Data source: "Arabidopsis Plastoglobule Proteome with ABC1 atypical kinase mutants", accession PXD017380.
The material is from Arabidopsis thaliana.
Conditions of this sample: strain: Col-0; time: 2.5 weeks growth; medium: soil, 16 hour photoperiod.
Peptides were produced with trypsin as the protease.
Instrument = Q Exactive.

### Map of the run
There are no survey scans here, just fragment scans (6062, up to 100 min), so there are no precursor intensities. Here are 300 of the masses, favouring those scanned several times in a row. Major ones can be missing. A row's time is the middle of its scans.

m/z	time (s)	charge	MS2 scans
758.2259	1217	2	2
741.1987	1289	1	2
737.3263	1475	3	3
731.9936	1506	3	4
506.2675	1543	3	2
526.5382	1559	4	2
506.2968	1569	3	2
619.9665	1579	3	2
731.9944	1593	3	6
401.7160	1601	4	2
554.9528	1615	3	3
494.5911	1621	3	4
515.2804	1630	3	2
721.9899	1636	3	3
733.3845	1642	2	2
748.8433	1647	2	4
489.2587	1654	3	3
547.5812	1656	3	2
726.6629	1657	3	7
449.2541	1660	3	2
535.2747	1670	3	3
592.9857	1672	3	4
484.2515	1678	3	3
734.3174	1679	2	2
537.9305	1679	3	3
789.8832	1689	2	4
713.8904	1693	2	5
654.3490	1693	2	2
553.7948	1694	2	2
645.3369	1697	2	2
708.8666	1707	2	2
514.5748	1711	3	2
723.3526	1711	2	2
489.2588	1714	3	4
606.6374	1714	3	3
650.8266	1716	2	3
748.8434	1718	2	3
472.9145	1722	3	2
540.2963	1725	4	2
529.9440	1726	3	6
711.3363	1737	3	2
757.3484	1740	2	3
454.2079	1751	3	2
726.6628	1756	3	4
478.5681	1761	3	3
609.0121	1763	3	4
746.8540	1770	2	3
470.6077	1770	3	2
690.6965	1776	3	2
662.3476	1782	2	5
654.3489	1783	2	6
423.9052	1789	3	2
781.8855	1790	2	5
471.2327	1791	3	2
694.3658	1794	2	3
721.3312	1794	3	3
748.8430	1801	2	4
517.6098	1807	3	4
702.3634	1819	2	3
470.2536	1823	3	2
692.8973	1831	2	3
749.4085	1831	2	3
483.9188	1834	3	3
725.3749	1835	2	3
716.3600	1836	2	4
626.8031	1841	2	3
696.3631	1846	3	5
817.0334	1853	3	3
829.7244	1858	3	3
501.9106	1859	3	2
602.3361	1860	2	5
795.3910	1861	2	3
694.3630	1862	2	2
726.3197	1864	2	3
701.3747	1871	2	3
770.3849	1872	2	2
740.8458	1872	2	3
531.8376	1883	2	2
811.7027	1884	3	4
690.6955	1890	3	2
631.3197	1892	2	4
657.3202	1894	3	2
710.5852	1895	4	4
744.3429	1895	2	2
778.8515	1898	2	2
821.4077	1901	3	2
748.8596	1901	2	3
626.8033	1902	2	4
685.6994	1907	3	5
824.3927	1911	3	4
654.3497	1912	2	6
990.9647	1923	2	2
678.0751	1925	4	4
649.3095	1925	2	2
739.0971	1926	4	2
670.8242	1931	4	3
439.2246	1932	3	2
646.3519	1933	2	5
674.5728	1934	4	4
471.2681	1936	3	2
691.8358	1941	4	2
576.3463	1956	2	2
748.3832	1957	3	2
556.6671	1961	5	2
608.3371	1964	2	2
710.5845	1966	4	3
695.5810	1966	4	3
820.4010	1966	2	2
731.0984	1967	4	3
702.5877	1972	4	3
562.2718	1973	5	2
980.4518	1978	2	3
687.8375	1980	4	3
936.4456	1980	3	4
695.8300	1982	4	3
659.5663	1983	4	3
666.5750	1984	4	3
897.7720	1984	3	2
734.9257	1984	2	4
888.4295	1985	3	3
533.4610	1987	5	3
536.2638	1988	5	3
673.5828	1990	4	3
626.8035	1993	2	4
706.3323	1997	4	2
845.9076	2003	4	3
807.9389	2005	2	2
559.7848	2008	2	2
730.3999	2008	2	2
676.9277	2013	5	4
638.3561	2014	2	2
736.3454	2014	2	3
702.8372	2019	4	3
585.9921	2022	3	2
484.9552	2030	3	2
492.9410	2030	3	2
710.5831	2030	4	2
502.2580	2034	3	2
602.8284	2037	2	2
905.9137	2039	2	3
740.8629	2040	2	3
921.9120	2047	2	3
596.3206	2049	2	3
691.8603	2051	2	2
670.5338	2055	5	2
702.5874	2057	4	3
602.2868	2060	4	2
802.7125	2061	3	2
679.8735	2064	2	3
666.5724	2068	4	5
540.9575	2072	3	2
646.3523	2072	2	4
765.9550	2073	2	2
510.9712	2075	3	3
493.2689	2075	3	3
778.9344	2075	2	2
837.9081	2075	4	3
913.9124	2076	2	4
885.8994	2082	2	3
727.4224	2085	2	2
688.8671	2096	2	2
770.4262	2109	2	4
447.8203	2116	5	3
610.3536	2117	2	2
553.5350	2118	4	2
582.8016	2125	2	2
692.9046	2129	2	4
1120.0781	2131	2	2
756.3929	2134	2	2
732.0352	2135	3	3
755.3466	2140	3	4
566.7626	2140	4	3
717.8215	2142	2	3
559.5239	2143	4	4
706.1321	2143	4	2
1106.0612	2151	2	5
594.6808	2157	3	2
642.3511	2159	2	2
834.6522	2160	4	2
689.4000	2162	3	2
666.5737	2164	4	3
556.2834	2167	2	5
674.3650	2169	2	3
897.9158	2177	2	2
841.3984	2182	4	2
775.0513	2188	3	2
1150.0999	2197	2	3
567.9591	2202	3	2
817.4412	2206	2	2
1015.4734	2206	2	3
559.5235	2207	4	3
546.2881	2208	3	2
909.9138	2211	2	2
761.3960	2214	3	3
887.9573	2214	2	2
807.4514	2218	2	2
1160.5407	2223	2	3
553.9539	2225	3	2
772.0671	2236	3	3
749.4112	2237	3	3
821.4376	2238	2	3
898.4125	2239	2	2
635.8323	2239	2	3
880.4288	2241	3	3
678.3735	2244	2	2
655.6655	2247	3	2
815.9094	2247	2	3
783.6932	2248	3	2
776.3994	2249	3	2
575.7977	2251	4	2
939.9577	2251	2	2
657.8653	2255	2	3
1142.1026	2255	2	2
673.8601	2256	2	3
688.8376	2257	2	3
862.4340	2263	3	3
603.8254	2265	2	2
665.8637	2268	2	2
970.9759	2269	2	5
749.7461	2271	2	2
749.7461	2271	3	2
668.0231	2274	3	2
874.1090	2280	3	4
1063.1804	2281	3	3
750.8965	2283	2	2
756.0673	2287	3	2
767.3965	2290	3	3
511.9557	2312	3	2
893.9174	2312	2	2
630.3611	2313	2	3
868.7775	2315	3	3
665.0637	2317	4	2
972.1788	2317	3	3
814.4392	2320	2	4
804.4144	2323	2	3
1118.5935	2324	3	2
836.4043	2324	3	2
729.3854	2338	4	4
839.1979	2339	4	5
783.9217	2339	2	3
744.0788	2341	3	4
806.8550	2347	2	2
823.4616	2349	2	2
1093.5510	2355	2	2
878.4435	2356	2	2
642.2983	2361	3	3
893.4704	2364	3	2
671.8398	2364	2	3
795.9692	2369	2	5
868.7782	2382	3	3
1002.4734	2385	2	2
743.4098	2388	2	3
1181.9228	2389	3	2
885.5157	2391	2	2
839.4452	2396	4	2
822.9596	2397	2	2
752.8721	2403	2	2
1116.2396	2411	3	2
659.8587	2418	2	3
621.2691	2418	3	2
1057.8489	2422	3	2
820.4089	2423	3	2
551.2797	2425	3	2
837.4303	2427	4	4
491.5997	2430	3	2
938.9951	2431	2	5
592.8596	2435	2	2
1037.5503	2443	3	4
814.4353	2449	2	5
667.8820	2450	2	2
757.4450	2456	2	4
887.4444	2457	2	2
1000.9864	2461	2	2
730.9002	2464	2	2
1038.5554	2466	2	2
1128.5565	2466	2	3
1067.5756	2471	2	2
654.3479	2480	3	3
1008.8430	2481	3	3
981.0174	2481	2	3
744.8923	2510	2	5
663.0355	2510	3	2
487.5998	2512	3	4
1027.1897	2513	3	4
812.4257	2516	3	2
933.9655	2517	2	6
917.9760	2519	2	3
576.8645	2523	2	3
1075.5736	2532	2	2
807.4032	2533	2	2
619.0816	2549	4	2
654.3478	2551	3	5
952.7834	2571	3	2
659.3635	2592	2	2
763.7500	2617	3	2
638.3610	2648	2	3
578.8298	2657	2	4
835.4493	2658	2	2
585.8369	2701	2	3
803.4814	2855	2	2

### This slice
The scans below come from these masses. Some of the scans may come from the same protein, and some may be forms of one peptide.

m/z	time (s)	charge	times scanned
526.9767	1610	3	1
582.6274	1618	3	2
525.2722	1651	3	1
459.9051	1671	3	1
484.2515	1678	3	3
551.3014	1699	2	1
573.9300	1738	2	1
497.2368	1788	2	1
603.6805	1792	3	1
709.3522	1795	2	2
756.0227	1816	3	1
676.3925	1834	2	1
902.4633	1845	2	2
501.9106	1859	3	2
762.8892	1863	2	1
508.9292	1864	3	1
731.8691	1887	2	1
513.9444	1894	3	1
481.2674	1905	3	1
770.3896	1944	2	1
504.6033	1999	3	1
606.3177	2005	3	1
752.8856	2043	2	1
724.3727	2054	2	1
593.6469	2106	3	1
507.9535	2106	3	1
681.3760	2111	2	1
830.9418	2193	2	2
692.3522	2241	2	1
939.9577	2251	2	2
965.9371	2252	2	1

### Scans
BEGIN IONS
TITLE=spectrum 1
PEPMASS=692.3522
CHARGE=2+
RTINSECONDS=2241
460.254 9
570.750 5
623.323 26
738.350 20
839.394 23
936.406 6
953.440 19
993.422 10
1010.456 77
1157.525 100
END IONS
Fragment matches:
460.25,y4
570.75,y10-NH3++
623.32,y5
738.35,y6
839.39,y7
936.41,y8-NH3
953.44,y8
993.42,y9-NH3
1010.46,y9
1157.53,y10
Potential peptides:
1. LLFGNTDYGDLR (secure)

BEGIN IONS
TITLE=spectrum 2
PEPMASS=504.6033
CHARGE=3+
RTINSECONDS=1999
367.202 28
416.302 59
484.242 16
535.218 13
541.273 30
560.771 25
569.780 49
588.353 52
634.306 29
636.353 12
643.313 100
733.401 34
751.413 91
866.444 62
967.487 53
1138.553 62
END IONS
Relative to scan 1, the neutral mass is about 128.10 Da heavier. Shifted by that mass: that scan's y4 to 588.35 (y5 here), y5 to 751.41 (y6 here), y6 to 866.44 (y7 here), y7 to 967.49 (y8 here), y9 to 1138.55 (y10 here).
Fragment matches:
367.20,y6-H2O++
416.30,y3
484.24,y8++
541.27,y9++
560.77,y10-H2O++
569.78,y10++
588.35,y5
634.31,y11-H2O++
643.31,y11++
733.40,y6-H2O
751.41,y6
866.44,y7
967.49,y8
1138.55,y10
Potential peptides:
1. LLFGNTDYGDLRK (secure)

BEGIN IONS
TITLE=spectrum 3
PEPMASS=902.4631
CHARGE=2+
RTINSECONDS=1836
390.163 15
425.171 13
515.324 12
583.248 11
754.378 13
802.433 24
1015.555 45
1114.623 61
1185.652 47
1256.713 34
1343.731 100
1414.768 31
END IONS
Fragment matches:
390.16,b4
515.32,y5
802.43,y8
1015.56,y10
1114.62,y11
1185.65,y12
1256.71,y13
1343.73,y14
1414.77,y15
Potential peptides:
1. SSQSASAAVNVTADASIPK (probable)

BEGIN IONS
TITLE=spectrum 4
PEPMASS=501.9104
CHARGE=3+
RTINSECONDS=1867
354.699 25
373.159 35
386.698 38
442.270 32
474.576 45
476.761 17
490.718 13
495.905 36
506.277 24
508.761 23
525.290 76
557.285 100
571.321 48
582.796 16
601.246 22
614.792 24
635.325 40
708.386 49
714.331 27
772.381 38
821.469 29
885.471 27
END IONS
Fragment matches:
373.16,b3-H2O
386.70,y6++
476.76,y8-CH4SO++
490.72,b8-H2O++
495.91,precursor-H2O+++
506.28,y4
508.76,y8++
525.29,y9-CH4SO++
557.29,y9++
571.32,y5-CH4SO
582.80,y10-CH4SO++
601.25,b5-H2O
614.79,y10++
635.33,y5
708.39,y6-CH4SO
714.33,b6-H2O
772.38,y6
821.47,y7-CH4SO
885.47,y7
Potential peptides:
1. QFDPMLHEAIM[Oxidation]R (secure)

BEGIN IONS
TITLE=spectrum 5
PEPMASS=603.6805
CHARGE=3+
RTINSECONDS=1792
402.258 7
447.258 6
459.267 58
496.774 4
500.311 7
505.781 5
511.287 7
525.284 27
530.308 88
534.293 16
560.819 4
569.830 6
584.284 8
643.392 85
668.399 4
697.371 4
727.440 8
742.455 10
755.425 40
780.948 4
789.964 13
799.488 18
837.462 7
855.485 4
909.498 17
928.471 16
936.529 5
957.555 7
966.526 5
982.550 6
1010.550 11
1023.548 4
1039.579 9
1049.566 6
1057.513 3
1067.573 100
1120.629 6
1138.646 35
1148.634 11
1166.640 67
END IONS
Fragment matches:
459.27,y5
496.77,b10-H2O++
500.31,b4
505.78,b10++
525.28,b11-H2O++
530.31,y6
534.29,b11++
643.39,y7
668.40,b6
742.46,y8
755.43,b7
780.95,y17-H2O++
789.96,y17++
799.49,y9
855.49,y18++
909.50,b9
957.56,y11
1010.55,b10
1039.58,a11
1049.57,b11-H2O
1067.57,b11
1138.65,a12
1148.63,b12-H2O
1166.64,b12
Potential peptides:
1. VMLRPASPGTGVIAGGAVR (secure)

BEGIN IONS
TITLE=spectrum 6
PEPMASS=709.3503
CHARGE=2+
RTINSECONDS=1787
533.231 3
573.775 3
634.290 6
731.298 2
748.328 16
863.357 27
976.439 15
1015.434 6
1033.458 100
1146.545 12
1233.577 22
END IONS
Fragment matches:
533.23,y4
573.78,y10++
634.29,y5
731.30,y6-NH3
748.33,y6
863.36,y7
976.44,y8
1033.46,y9
1146.55,y10
1233.58,y11
Potential peptides:
1. LASIGLDNTEDNR (secure)

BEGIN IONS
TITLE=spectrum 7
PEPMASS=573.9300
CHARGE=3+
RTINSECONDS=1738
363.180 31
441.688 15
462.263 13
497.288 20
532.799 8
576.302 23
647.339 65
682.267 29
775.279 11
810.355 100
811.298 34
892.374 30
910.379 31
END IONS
Fragment matches:
462.26,y4
576.30,y5
647.34,y6
682.27,b6
892.37,b8-H2O
910.38,b8
Potential peptides:
1. DLKEGDEVYANVSEK + an aluminium ion in place of three protons (+23.958 Da) (site open) (probable)

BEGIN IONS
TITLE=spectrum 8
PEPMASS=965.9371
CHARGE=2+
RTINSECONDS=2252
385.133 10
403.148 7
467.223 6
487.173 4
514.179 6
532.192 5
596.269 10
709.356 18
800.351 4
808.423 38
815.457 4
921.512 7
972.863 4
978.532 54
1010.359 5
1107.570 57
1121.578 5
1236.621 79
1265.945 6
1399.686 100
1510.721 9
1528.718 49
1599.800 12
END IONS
Fragment matches:
385.13,b4-H2O
403.15,b4
467.22,y3
514.18,b5-H2O
532.19,b5
596.27,y4
709.36,y5
808.42,y6
921.51,y7
978.53,y8
1010.36,b9
1107.57,y9
1236.62,y10
1399.69,y11
1510.72,y12-H2O
1528.72,y12
Potential peptides:
1. EDSAEYEEGIVLEEYR (secure)

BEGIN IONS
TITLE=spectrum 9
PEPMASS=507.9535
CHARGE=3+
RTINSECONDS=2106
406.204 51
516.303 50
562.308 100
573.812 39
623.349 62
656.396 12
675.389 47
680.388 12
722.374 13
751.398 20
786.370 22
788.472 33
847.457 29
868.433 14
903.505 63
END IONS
Fragment matches:
406.20,y3
516.30,y9++
562.31,y5
573.81,y10++
623.35,y11++
675.39,y6
788.47,y7
847.46,b7
903.51,y8
Potential peptides:
1. YIVDKDLLGVMQK (secure)

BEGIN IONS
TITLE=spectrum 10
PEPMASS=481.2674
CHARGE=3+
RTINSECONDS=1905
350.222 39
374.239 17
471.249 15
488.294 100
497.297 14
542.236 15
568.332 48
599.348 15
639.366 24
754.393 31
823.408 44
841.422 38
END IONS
Fragment matches:
350.22,b3
374.24,y3
471.25,y4-NH3
488.29,y4
497.30,b4
568.33,b5
639.37,b6
754.39,b7
823.41,b8-H2O
841.42,b8
Potential peptides:
1. VLHFAADSININK (secure)

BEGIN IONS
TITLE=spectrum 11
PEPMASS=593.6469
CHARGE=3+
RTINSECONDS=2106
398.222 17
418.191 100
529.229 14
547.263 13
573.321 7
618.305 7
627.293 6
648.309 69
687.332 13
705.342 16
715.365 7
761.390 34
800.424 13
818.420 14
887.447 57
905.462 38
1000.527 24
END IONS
Fragment matches:
398.22,b3
547.26,y4
618.31,b5
648.31,y5
687.33,b6-H2O
705.34,b6
761.39,y6
800.42,b7-H2O
818.42,b7
887.45,b8-H2O
905.46,b8
1000.53,b9-H2O
Potential peptides:
1. IFHYGSISLITE[Methyl]PC[Carbamidomethyl]K (probable)

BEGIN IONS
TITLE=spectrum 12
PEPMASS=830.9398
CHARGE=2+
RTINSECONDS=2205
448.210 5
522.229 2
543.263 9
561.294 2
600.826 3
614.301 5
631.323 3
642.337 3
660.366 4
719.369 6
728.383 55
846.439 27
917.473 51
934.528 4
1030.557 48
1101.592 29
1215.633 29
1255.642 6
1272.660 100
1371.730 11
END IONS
Fragment matches:
543.26,b6-NH3
614.30,b7-NH3
631.32,b7
660.37,y6
846.44,y8
917.47,y9
1030.56,y10
1101.59,y11
1215.63,y12
1255.64,y13-NH3
1272.66,y13
1371.73,y14
Potential peptides:
1. FAAVGNALADASGEVIR (secure)

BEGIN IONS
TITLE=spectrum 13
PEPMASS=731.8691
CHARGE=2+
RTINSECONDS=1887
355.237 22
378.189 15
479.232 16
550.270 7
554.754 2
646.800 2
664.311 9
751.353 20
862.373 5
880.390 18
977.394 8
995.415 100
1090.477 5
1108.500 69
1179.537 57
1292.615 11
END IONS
Fragment matches:
355.24,b4
479.23,y4
550.27,y5
554.75,y10++
664.31,y6
751.35,y7
862.37,y8-H2O
880.39,y8
977.39,y9-H2O
995.42,y9
1108.50,y10
1179.54,y11
1292.62,y12
Potential peptides:
1. GILAIDESNATC[Propionamide]GK (favoured)

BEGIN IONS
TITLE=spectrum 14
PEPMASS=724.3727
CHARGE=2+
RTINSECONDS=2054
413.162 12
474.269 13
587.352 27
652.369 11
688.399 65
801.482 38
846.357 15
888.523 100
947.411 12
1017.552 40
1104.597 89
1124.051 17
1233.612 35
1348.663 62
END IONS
Fragment matches:
413.16,b4-H2O
474.27,y4
587.35,y5
688.40,y6
801.48,y7
888.52,y8
1017.55,y9
1104.60,y10
1233.61,y11
1348.66,y12
Potential peptides:
1. VDESESLTLEGIR (secure)

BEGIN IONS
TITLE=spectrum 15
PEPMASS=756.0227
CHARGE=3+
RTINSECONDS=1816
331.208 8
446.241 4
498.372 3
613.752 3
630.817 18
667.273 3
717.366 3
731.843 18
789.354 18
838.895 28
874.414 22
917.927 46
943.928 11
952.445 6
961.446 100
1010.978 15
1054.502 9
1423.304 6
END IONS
Fragment matches:
331.21,y3
446.24,y4
630.82,y11++
717.37,y6
731.84,y13++
789.35,y14++
838.90,y15++
874.41,y16++
917.93,y17++
952.45,y18-H2O++
961.45,y8
1010.98,y19++
1054.50,y20++
Potential peptides:
1. ASSVSSAVDSDSLVEDRDDVGR (secure)

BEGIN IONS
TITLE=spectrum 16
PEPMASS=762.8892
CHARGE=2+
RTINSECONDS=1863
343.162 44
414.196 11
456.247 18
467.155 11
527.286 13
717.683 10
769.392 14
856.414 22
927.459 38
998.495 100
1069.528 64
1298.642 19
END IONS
Fragment matches:
343.16,b3
456.25,b4
527.29,b5
769.39,y7
856.41,y8
927.46,y9
998.50,y10
1069.53,y11
Potential peptides:
1. DLNLAAASAEEVGHK (probable)

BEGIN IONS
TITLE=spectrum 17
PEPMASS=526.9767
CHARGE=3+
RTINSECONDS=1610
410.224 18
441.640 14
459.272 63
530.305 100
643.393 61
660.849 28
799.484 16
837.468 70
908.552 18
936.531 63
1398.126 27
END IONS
Against scan 5, the neutral mass is about 230.11 Da lighter. Shared peaks include that scan's y5, y6, y7 and y9. Moved by the same mass: scan 5's b11 to 837.47 (b9 here), b12 to 936.53 (b10 here).
Fragment matches:
459.27,y5
530.31,y6
643.39,y7
799.48,y9
837.47,b9
936.53,b10
Potential peptides:
1. LRPASPGTGVIAGGAVR (probable)

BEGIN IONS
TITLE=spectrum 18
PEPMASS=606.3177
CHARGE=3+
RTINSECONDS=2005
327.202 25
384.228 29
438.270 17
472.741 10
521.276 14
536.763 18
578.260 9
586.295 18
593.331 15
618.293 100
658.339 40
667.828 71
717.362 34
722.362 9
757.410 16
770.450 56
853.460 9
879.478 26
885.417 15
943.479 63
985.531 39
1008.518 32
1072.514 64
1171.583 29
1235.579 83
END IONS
Fragment matches:
384.23,b4
521.28,y5
536.76,y10++
586.30,y11-CH4SO++
618.29,y11++
658.34,y6
667.83,y12++
717.36,y13++
757.41,y7
879.48,y9-CH4SO
943.48,y9
1008.52,y10-CH4SO
1072.51,y10
1171.58,y11-CH4SO
1235.58,y11
Potential peptides:
1. GVNLVVYEGEVHAVM[Oxidation]GK (secure)

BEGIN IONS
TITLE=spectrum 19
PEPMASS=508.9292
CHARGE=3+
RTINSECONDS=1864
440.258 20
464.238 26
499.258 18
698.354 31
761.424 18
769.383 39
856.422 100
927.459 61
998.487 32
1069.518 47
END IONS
Same neutral mass as scan 16, at another charge and at about the same time. The peaks in common include that scan's y7, y8, y9, y10 and y11.
Fragment matches:
440.26,y4
464.24,y9++
698.35,y6
769.38,y7
856.42,y8
927.46,y9
998.49,y10
1069.52,y11
Potential peptides:
1. DLNLAAASAEEVGHK (secure)

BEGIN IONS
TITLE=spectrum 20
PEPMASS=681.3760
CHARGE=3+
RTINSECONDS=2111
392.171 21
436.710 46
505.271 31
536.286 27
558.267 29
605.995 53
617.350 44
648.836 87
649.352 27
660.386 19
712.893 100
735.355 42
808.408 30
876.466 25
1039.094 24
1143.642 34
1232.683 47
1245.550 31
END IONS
Fragment matches:
436.71,y7++
505.27,b4
558.27,y5-CH4SO
606.00,y15+++
648.84,y11++
712.89,y12++
735.36,y6
1232.68,y11-CH4SO
Potential peptides:
1. LLDYIKPTLIHIM[Oxidation]ENGR (probable)

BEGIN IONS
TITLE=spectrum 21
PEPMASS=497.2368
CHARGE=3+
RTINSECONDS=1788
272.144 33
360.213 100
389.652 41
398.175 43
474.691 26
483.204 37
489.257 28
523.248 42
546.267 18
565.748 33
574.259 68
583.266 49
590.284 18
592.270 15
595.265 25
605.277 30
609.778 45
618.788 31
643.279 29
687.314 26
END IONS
Fragment matches: none
Potential peptides: unidentified

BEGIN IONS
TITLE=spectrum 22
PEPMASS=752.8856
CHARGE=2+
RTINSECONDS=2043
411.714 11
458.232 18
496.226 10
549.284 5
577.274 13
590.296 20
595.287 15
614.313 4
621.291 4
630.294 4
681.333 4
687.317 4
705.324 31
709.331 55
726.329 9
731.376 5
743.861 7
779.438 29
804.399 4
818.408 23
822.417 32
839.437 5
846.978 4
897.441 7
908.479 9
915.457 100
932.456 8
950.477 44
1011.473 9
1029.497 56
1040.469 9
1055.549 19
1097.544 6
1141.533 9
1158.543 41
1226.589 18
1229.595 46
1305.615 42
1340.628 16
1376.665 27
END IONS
Fragment matches: none
Potential peptides: no confident match

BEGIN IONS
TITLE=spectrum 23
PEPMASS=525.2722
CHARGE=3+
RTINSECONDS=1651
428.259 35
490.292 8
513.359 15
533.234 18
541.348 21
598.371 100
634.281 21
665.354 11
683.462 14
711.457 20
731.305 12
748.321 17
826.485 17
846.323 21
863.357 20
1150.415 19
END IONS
Relative to scan 6, the neutral mass is about 156.11 Da heavier. Recurring here: scan 6's y4, y5, y6 and y7.
Fragment matches:
428.26,b4
533.23,y4
541.35,b5
598.37,b6
634.28,y5
683.46,a7
711.46,b7
731.31,y6-NH3
748.32,y6
826.49,b8
846.32,y7-NH3
863.36,y7
Potential peptides:
1. RLASIGLDNTEDNR (secure)

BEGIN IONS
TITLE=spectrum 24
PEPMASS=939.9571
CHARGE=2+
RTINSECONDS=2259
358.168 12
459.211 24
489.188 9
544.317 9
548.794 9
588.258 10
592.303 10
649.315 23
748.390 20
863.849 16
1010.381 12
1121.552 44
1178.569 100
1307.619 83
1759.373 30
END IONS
Fragment matches:
459.21,b4
592.30,y6
649.32,y7
748.39,y8
1121.55,y11
1178.57,y12
1307.62,y13
Potential peptides:
1. TLDEIEGPFEVGSDGSVK (probable)

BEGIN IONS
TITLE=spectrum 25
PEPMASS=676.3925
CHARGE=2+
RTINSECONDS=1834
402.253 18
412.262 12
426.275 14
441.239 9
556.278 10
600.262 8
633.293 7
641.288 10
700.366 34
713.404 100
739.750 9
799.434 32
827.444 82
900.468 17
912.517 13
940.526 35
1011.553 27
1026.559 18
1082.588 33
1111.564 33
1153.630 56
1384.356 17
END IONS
Fragment matches:
402.25,y3
412.26,b5
713.40,y6
827.44,y7
940.53,y8
1011.55,y9
1082.59,y10
1153.63,y11
Potential peptides:
1. VVAAALNPVDAK[Formyl]R (probable)

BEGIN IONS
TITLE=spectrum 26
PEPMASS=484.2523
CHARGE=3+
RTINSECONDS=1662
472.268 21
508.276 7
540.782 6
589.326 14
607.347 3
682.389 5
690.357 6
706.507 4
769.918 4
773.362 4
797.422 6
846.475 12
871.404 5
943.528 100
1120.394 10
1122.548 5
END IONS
Fragment matches:
472.27,y9++
508.28,y4
589.33,y11++
607.35,y5
690.36,y13++
773.36,b8
846.48,y8
943.53,y9
Potential peptides:
1. ASDPHPPAAVFVDK (secure)

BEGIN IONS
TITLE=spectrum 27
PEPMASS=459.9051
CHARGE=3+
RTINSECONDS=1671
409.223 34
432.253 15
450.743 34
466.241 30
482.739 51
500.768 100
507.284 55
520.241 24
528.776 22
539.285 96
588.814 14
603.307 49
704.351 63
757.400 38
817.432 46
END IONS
Fragment matches:
409.22,y6++
450.74,y7-CH4SO++
466.24,y3
482.74,y7++
507.28,y8-CH4SO++
539.29,y8++
588.81,y9++
603.31,y4
704.35,y5
757.40,b7-H2O
817.43,y6
Potential peptides:
1. NSVLM[Oxidation]ITHYQR (secure)

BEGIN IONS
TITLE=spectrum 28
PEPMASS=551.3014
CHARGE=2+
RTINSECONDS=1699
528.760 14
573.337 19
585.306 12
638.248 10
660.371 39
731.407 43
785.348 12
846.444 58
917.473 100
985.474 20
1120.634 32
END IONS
Relative to scan 12, this peptide measures about 559.28 Da lighter. The peaks in common include scan 12's y6, y8 and y9.
Fragment matches:
573.34,y5
660.37,y6
731.41,y7
846.44,y8
917.47,y9
Potential peptides:
1. ALADASGEVIR (secure)

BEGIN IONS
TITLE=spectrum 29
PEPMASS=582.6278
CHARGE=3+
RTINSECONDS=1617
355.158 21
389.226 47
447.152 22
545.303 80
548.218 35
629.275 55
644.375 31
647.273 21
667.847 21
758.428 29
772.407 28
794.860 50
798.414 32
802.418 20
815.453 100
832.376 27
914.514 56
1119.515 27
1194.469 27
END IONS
Fragment matches:
545.30,y5
548.22,b5
629.28,b6-H2O
644.38,y6
647.27,b6
758.43,y7
798.41,y8-NH3
815.45,y8
832.38,b8
914.51,y9
Potential peptides:
1. NC[Propionamide]SATVGQVGNVGVNQK (outside chance)

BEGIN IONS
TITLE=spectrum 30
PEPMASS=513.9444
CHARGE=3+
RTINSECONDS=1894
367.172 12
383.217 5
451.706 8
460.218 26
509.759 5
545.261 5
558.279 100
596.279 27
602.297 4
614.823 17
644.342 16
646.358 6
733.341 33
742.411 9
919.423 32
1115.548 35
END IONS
Fragment matches:
367.17,y6++
451.71,y7-NH3++
460.22,y7++
509.76,y8++
558.28,y9++
596.28,y5
614.82,y10++
733.34,y6
919.42,y7
1115.55,y9
Potential peptides:
1. ITPLPVWHGSNYR (probable)

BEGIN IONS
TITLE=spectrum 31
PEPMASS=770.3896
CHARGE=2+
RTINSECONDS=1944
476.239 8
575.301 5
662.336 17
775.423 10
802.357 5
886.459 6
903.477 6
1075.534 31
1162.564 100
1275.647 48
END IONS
Fragment matches:
476.24,y4
575.30,y5
662.34,y6
775.42,y7
886.46,y8-NH3
903.48,y8
1075.53,y10
1162.56,y11
1275.65,y12
Potential peptides:
1. TYISGDQLSVDDVK (probable)

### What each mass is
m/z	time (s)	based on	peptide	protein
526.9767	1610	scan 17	LRPASPGTGVIAGGAVR	rps5
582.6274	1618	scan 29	NC[Propionamide]SATVGQVGNVGVNQK (only a guess)	rpl2-A, if the peptide is right
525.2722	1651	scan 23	RLASIGLDNTEDNR	FBA3
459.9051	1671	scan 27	NSVLM[Oxidation]ITHYQR	ABCI6
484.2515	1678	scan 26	ASDPHPPAAVFVDK	At5g08300
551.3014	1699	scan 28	ALADASGEVIR	HISN7
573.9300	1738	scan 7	DLKEGDEVYANVSEK and an aluminium ion in place of three protons (+23.958 Da), position not fixed by the fragments	AOR
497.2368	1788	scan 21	unlabelled	-
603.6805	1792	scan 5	VMLRPASPGTGVIAGGAVR	rps5
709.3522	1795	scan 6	LASIGLDNTEDNR	FBA3
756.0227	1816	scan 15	ASSVSSAVDSDSLVEDRDDVGR	ABCI6
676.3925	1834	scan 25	VVAAALNPVDAK[Formyl]R	AOR
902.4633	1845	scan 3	SSQSASAAVNVTADASIPK	AOR
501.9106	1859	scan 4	QFDPMLHEAIM[Oxidation]R	GrpE protein homolog (Q9XQC7)
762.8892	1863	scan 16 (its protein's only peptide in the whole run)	DLNLAAASAEEVGHK	At4g20930 (rests on one peptide)
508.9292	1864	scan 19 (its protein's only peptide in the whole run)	DLNLAAASAEEVGHK	At4g20930 (rests on one peptide)
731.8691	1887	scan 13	GILAIDESNATC[Propionamide]GK (uncertain)	FBA3, if the peptide is right
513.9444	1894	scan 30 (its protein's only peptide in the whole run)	ITPLPVWHGSNYR	Metallo-beta-lactamase domain-containing protein (A0A654F6W7) (rests on one peptide)
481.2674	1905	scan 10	VLHFAADSININK	CM1
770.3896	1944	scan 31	TYISGDQLSVDDVK	At5g19510 (or a close relative)
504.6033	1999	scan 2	LLFGNTDYGDLRK	At5g53850
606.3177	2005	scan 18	GVNLVVYEGEVHAVM[Oxidation]GK	ABCI6
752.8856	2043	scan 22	unlabelled	-
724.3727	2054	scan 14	VDESESLTLEGIR	CM1
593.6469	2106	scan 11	IFHYGSISLITE[Methyl]PC[Carbamidomethyl]K	At1g66430
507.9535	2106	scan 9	YIVDKDLLGVMQK	PYRB
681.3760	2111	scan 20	LLDYIKPTLIHIM[Oxidation]ENGR	ABCI6
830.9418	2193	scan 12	FAAVGNALADASGEVIR	HISN7
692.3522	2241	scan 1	LLFGNTDYGDLR	At5g53850
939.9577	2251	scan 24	TLDEIEGPFEVGSDGSVK	PSBO2
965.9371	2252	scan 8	EDSAEYEEGIVLEEYR	GrpE protein homolog (Q9XQC7)

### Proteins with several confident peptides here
- Scans 1 and 2: 2 peptides of Probable bifunctional methylthioribulose-1-phosphate dehydratase/enolase-phosphatase E1 (At5g53850, Q9FN41). These scans cover residues 415-427 of its 507 residues.
- Scans 3, 7 and 25: 3 peptides of NADPH-dependent alkenal/one oxidoreductase, chloroplastic (AOR, Q9ZUC1). These scans cover residues 58-76, 112-124 and 157-171 of its 386 residues.
- Scans 4 and 8: 2 peptides of GrpE protein homolog (EMB1241, Q9XQC7). These scans cover residues 252-279 of its 326 residues.
- Scans 5 and 17: 2 peptides of Small ribosomal subunit protein uS5c (rps5, P93014). These scans cover residues 231-249 of its 303 residues.
- Scans 6 and 23: 2 peptides of Fructose-bisphosphate aldolase 3, chloroplastic (FBA3, Q9ZU52). These scans cover residues 75-88 of its 391 residues. Scan 13 may belong here too.
- Scans 10 and 14: 2 peptides of Chorismate mutase 1, chloroplastic (CM1, P42738). These scans cover residues 80-92 and 177-189 of its 340 residues.
- Scans 12 and 28: 2 peptides of Bifunctional phosphatase IMPL2, chloroplastic (HISN7, Q6NPM8). These scans cover residues 86-102 of its 346 residues.
- Scans 15, 18, 20 and 27: 4 peptides of ABC transporter I family member 6, chloroplastic (ABCI6, Q9CAF5). These scans cover residues 67-88, 111-127 and 288-315 of its 338 residues.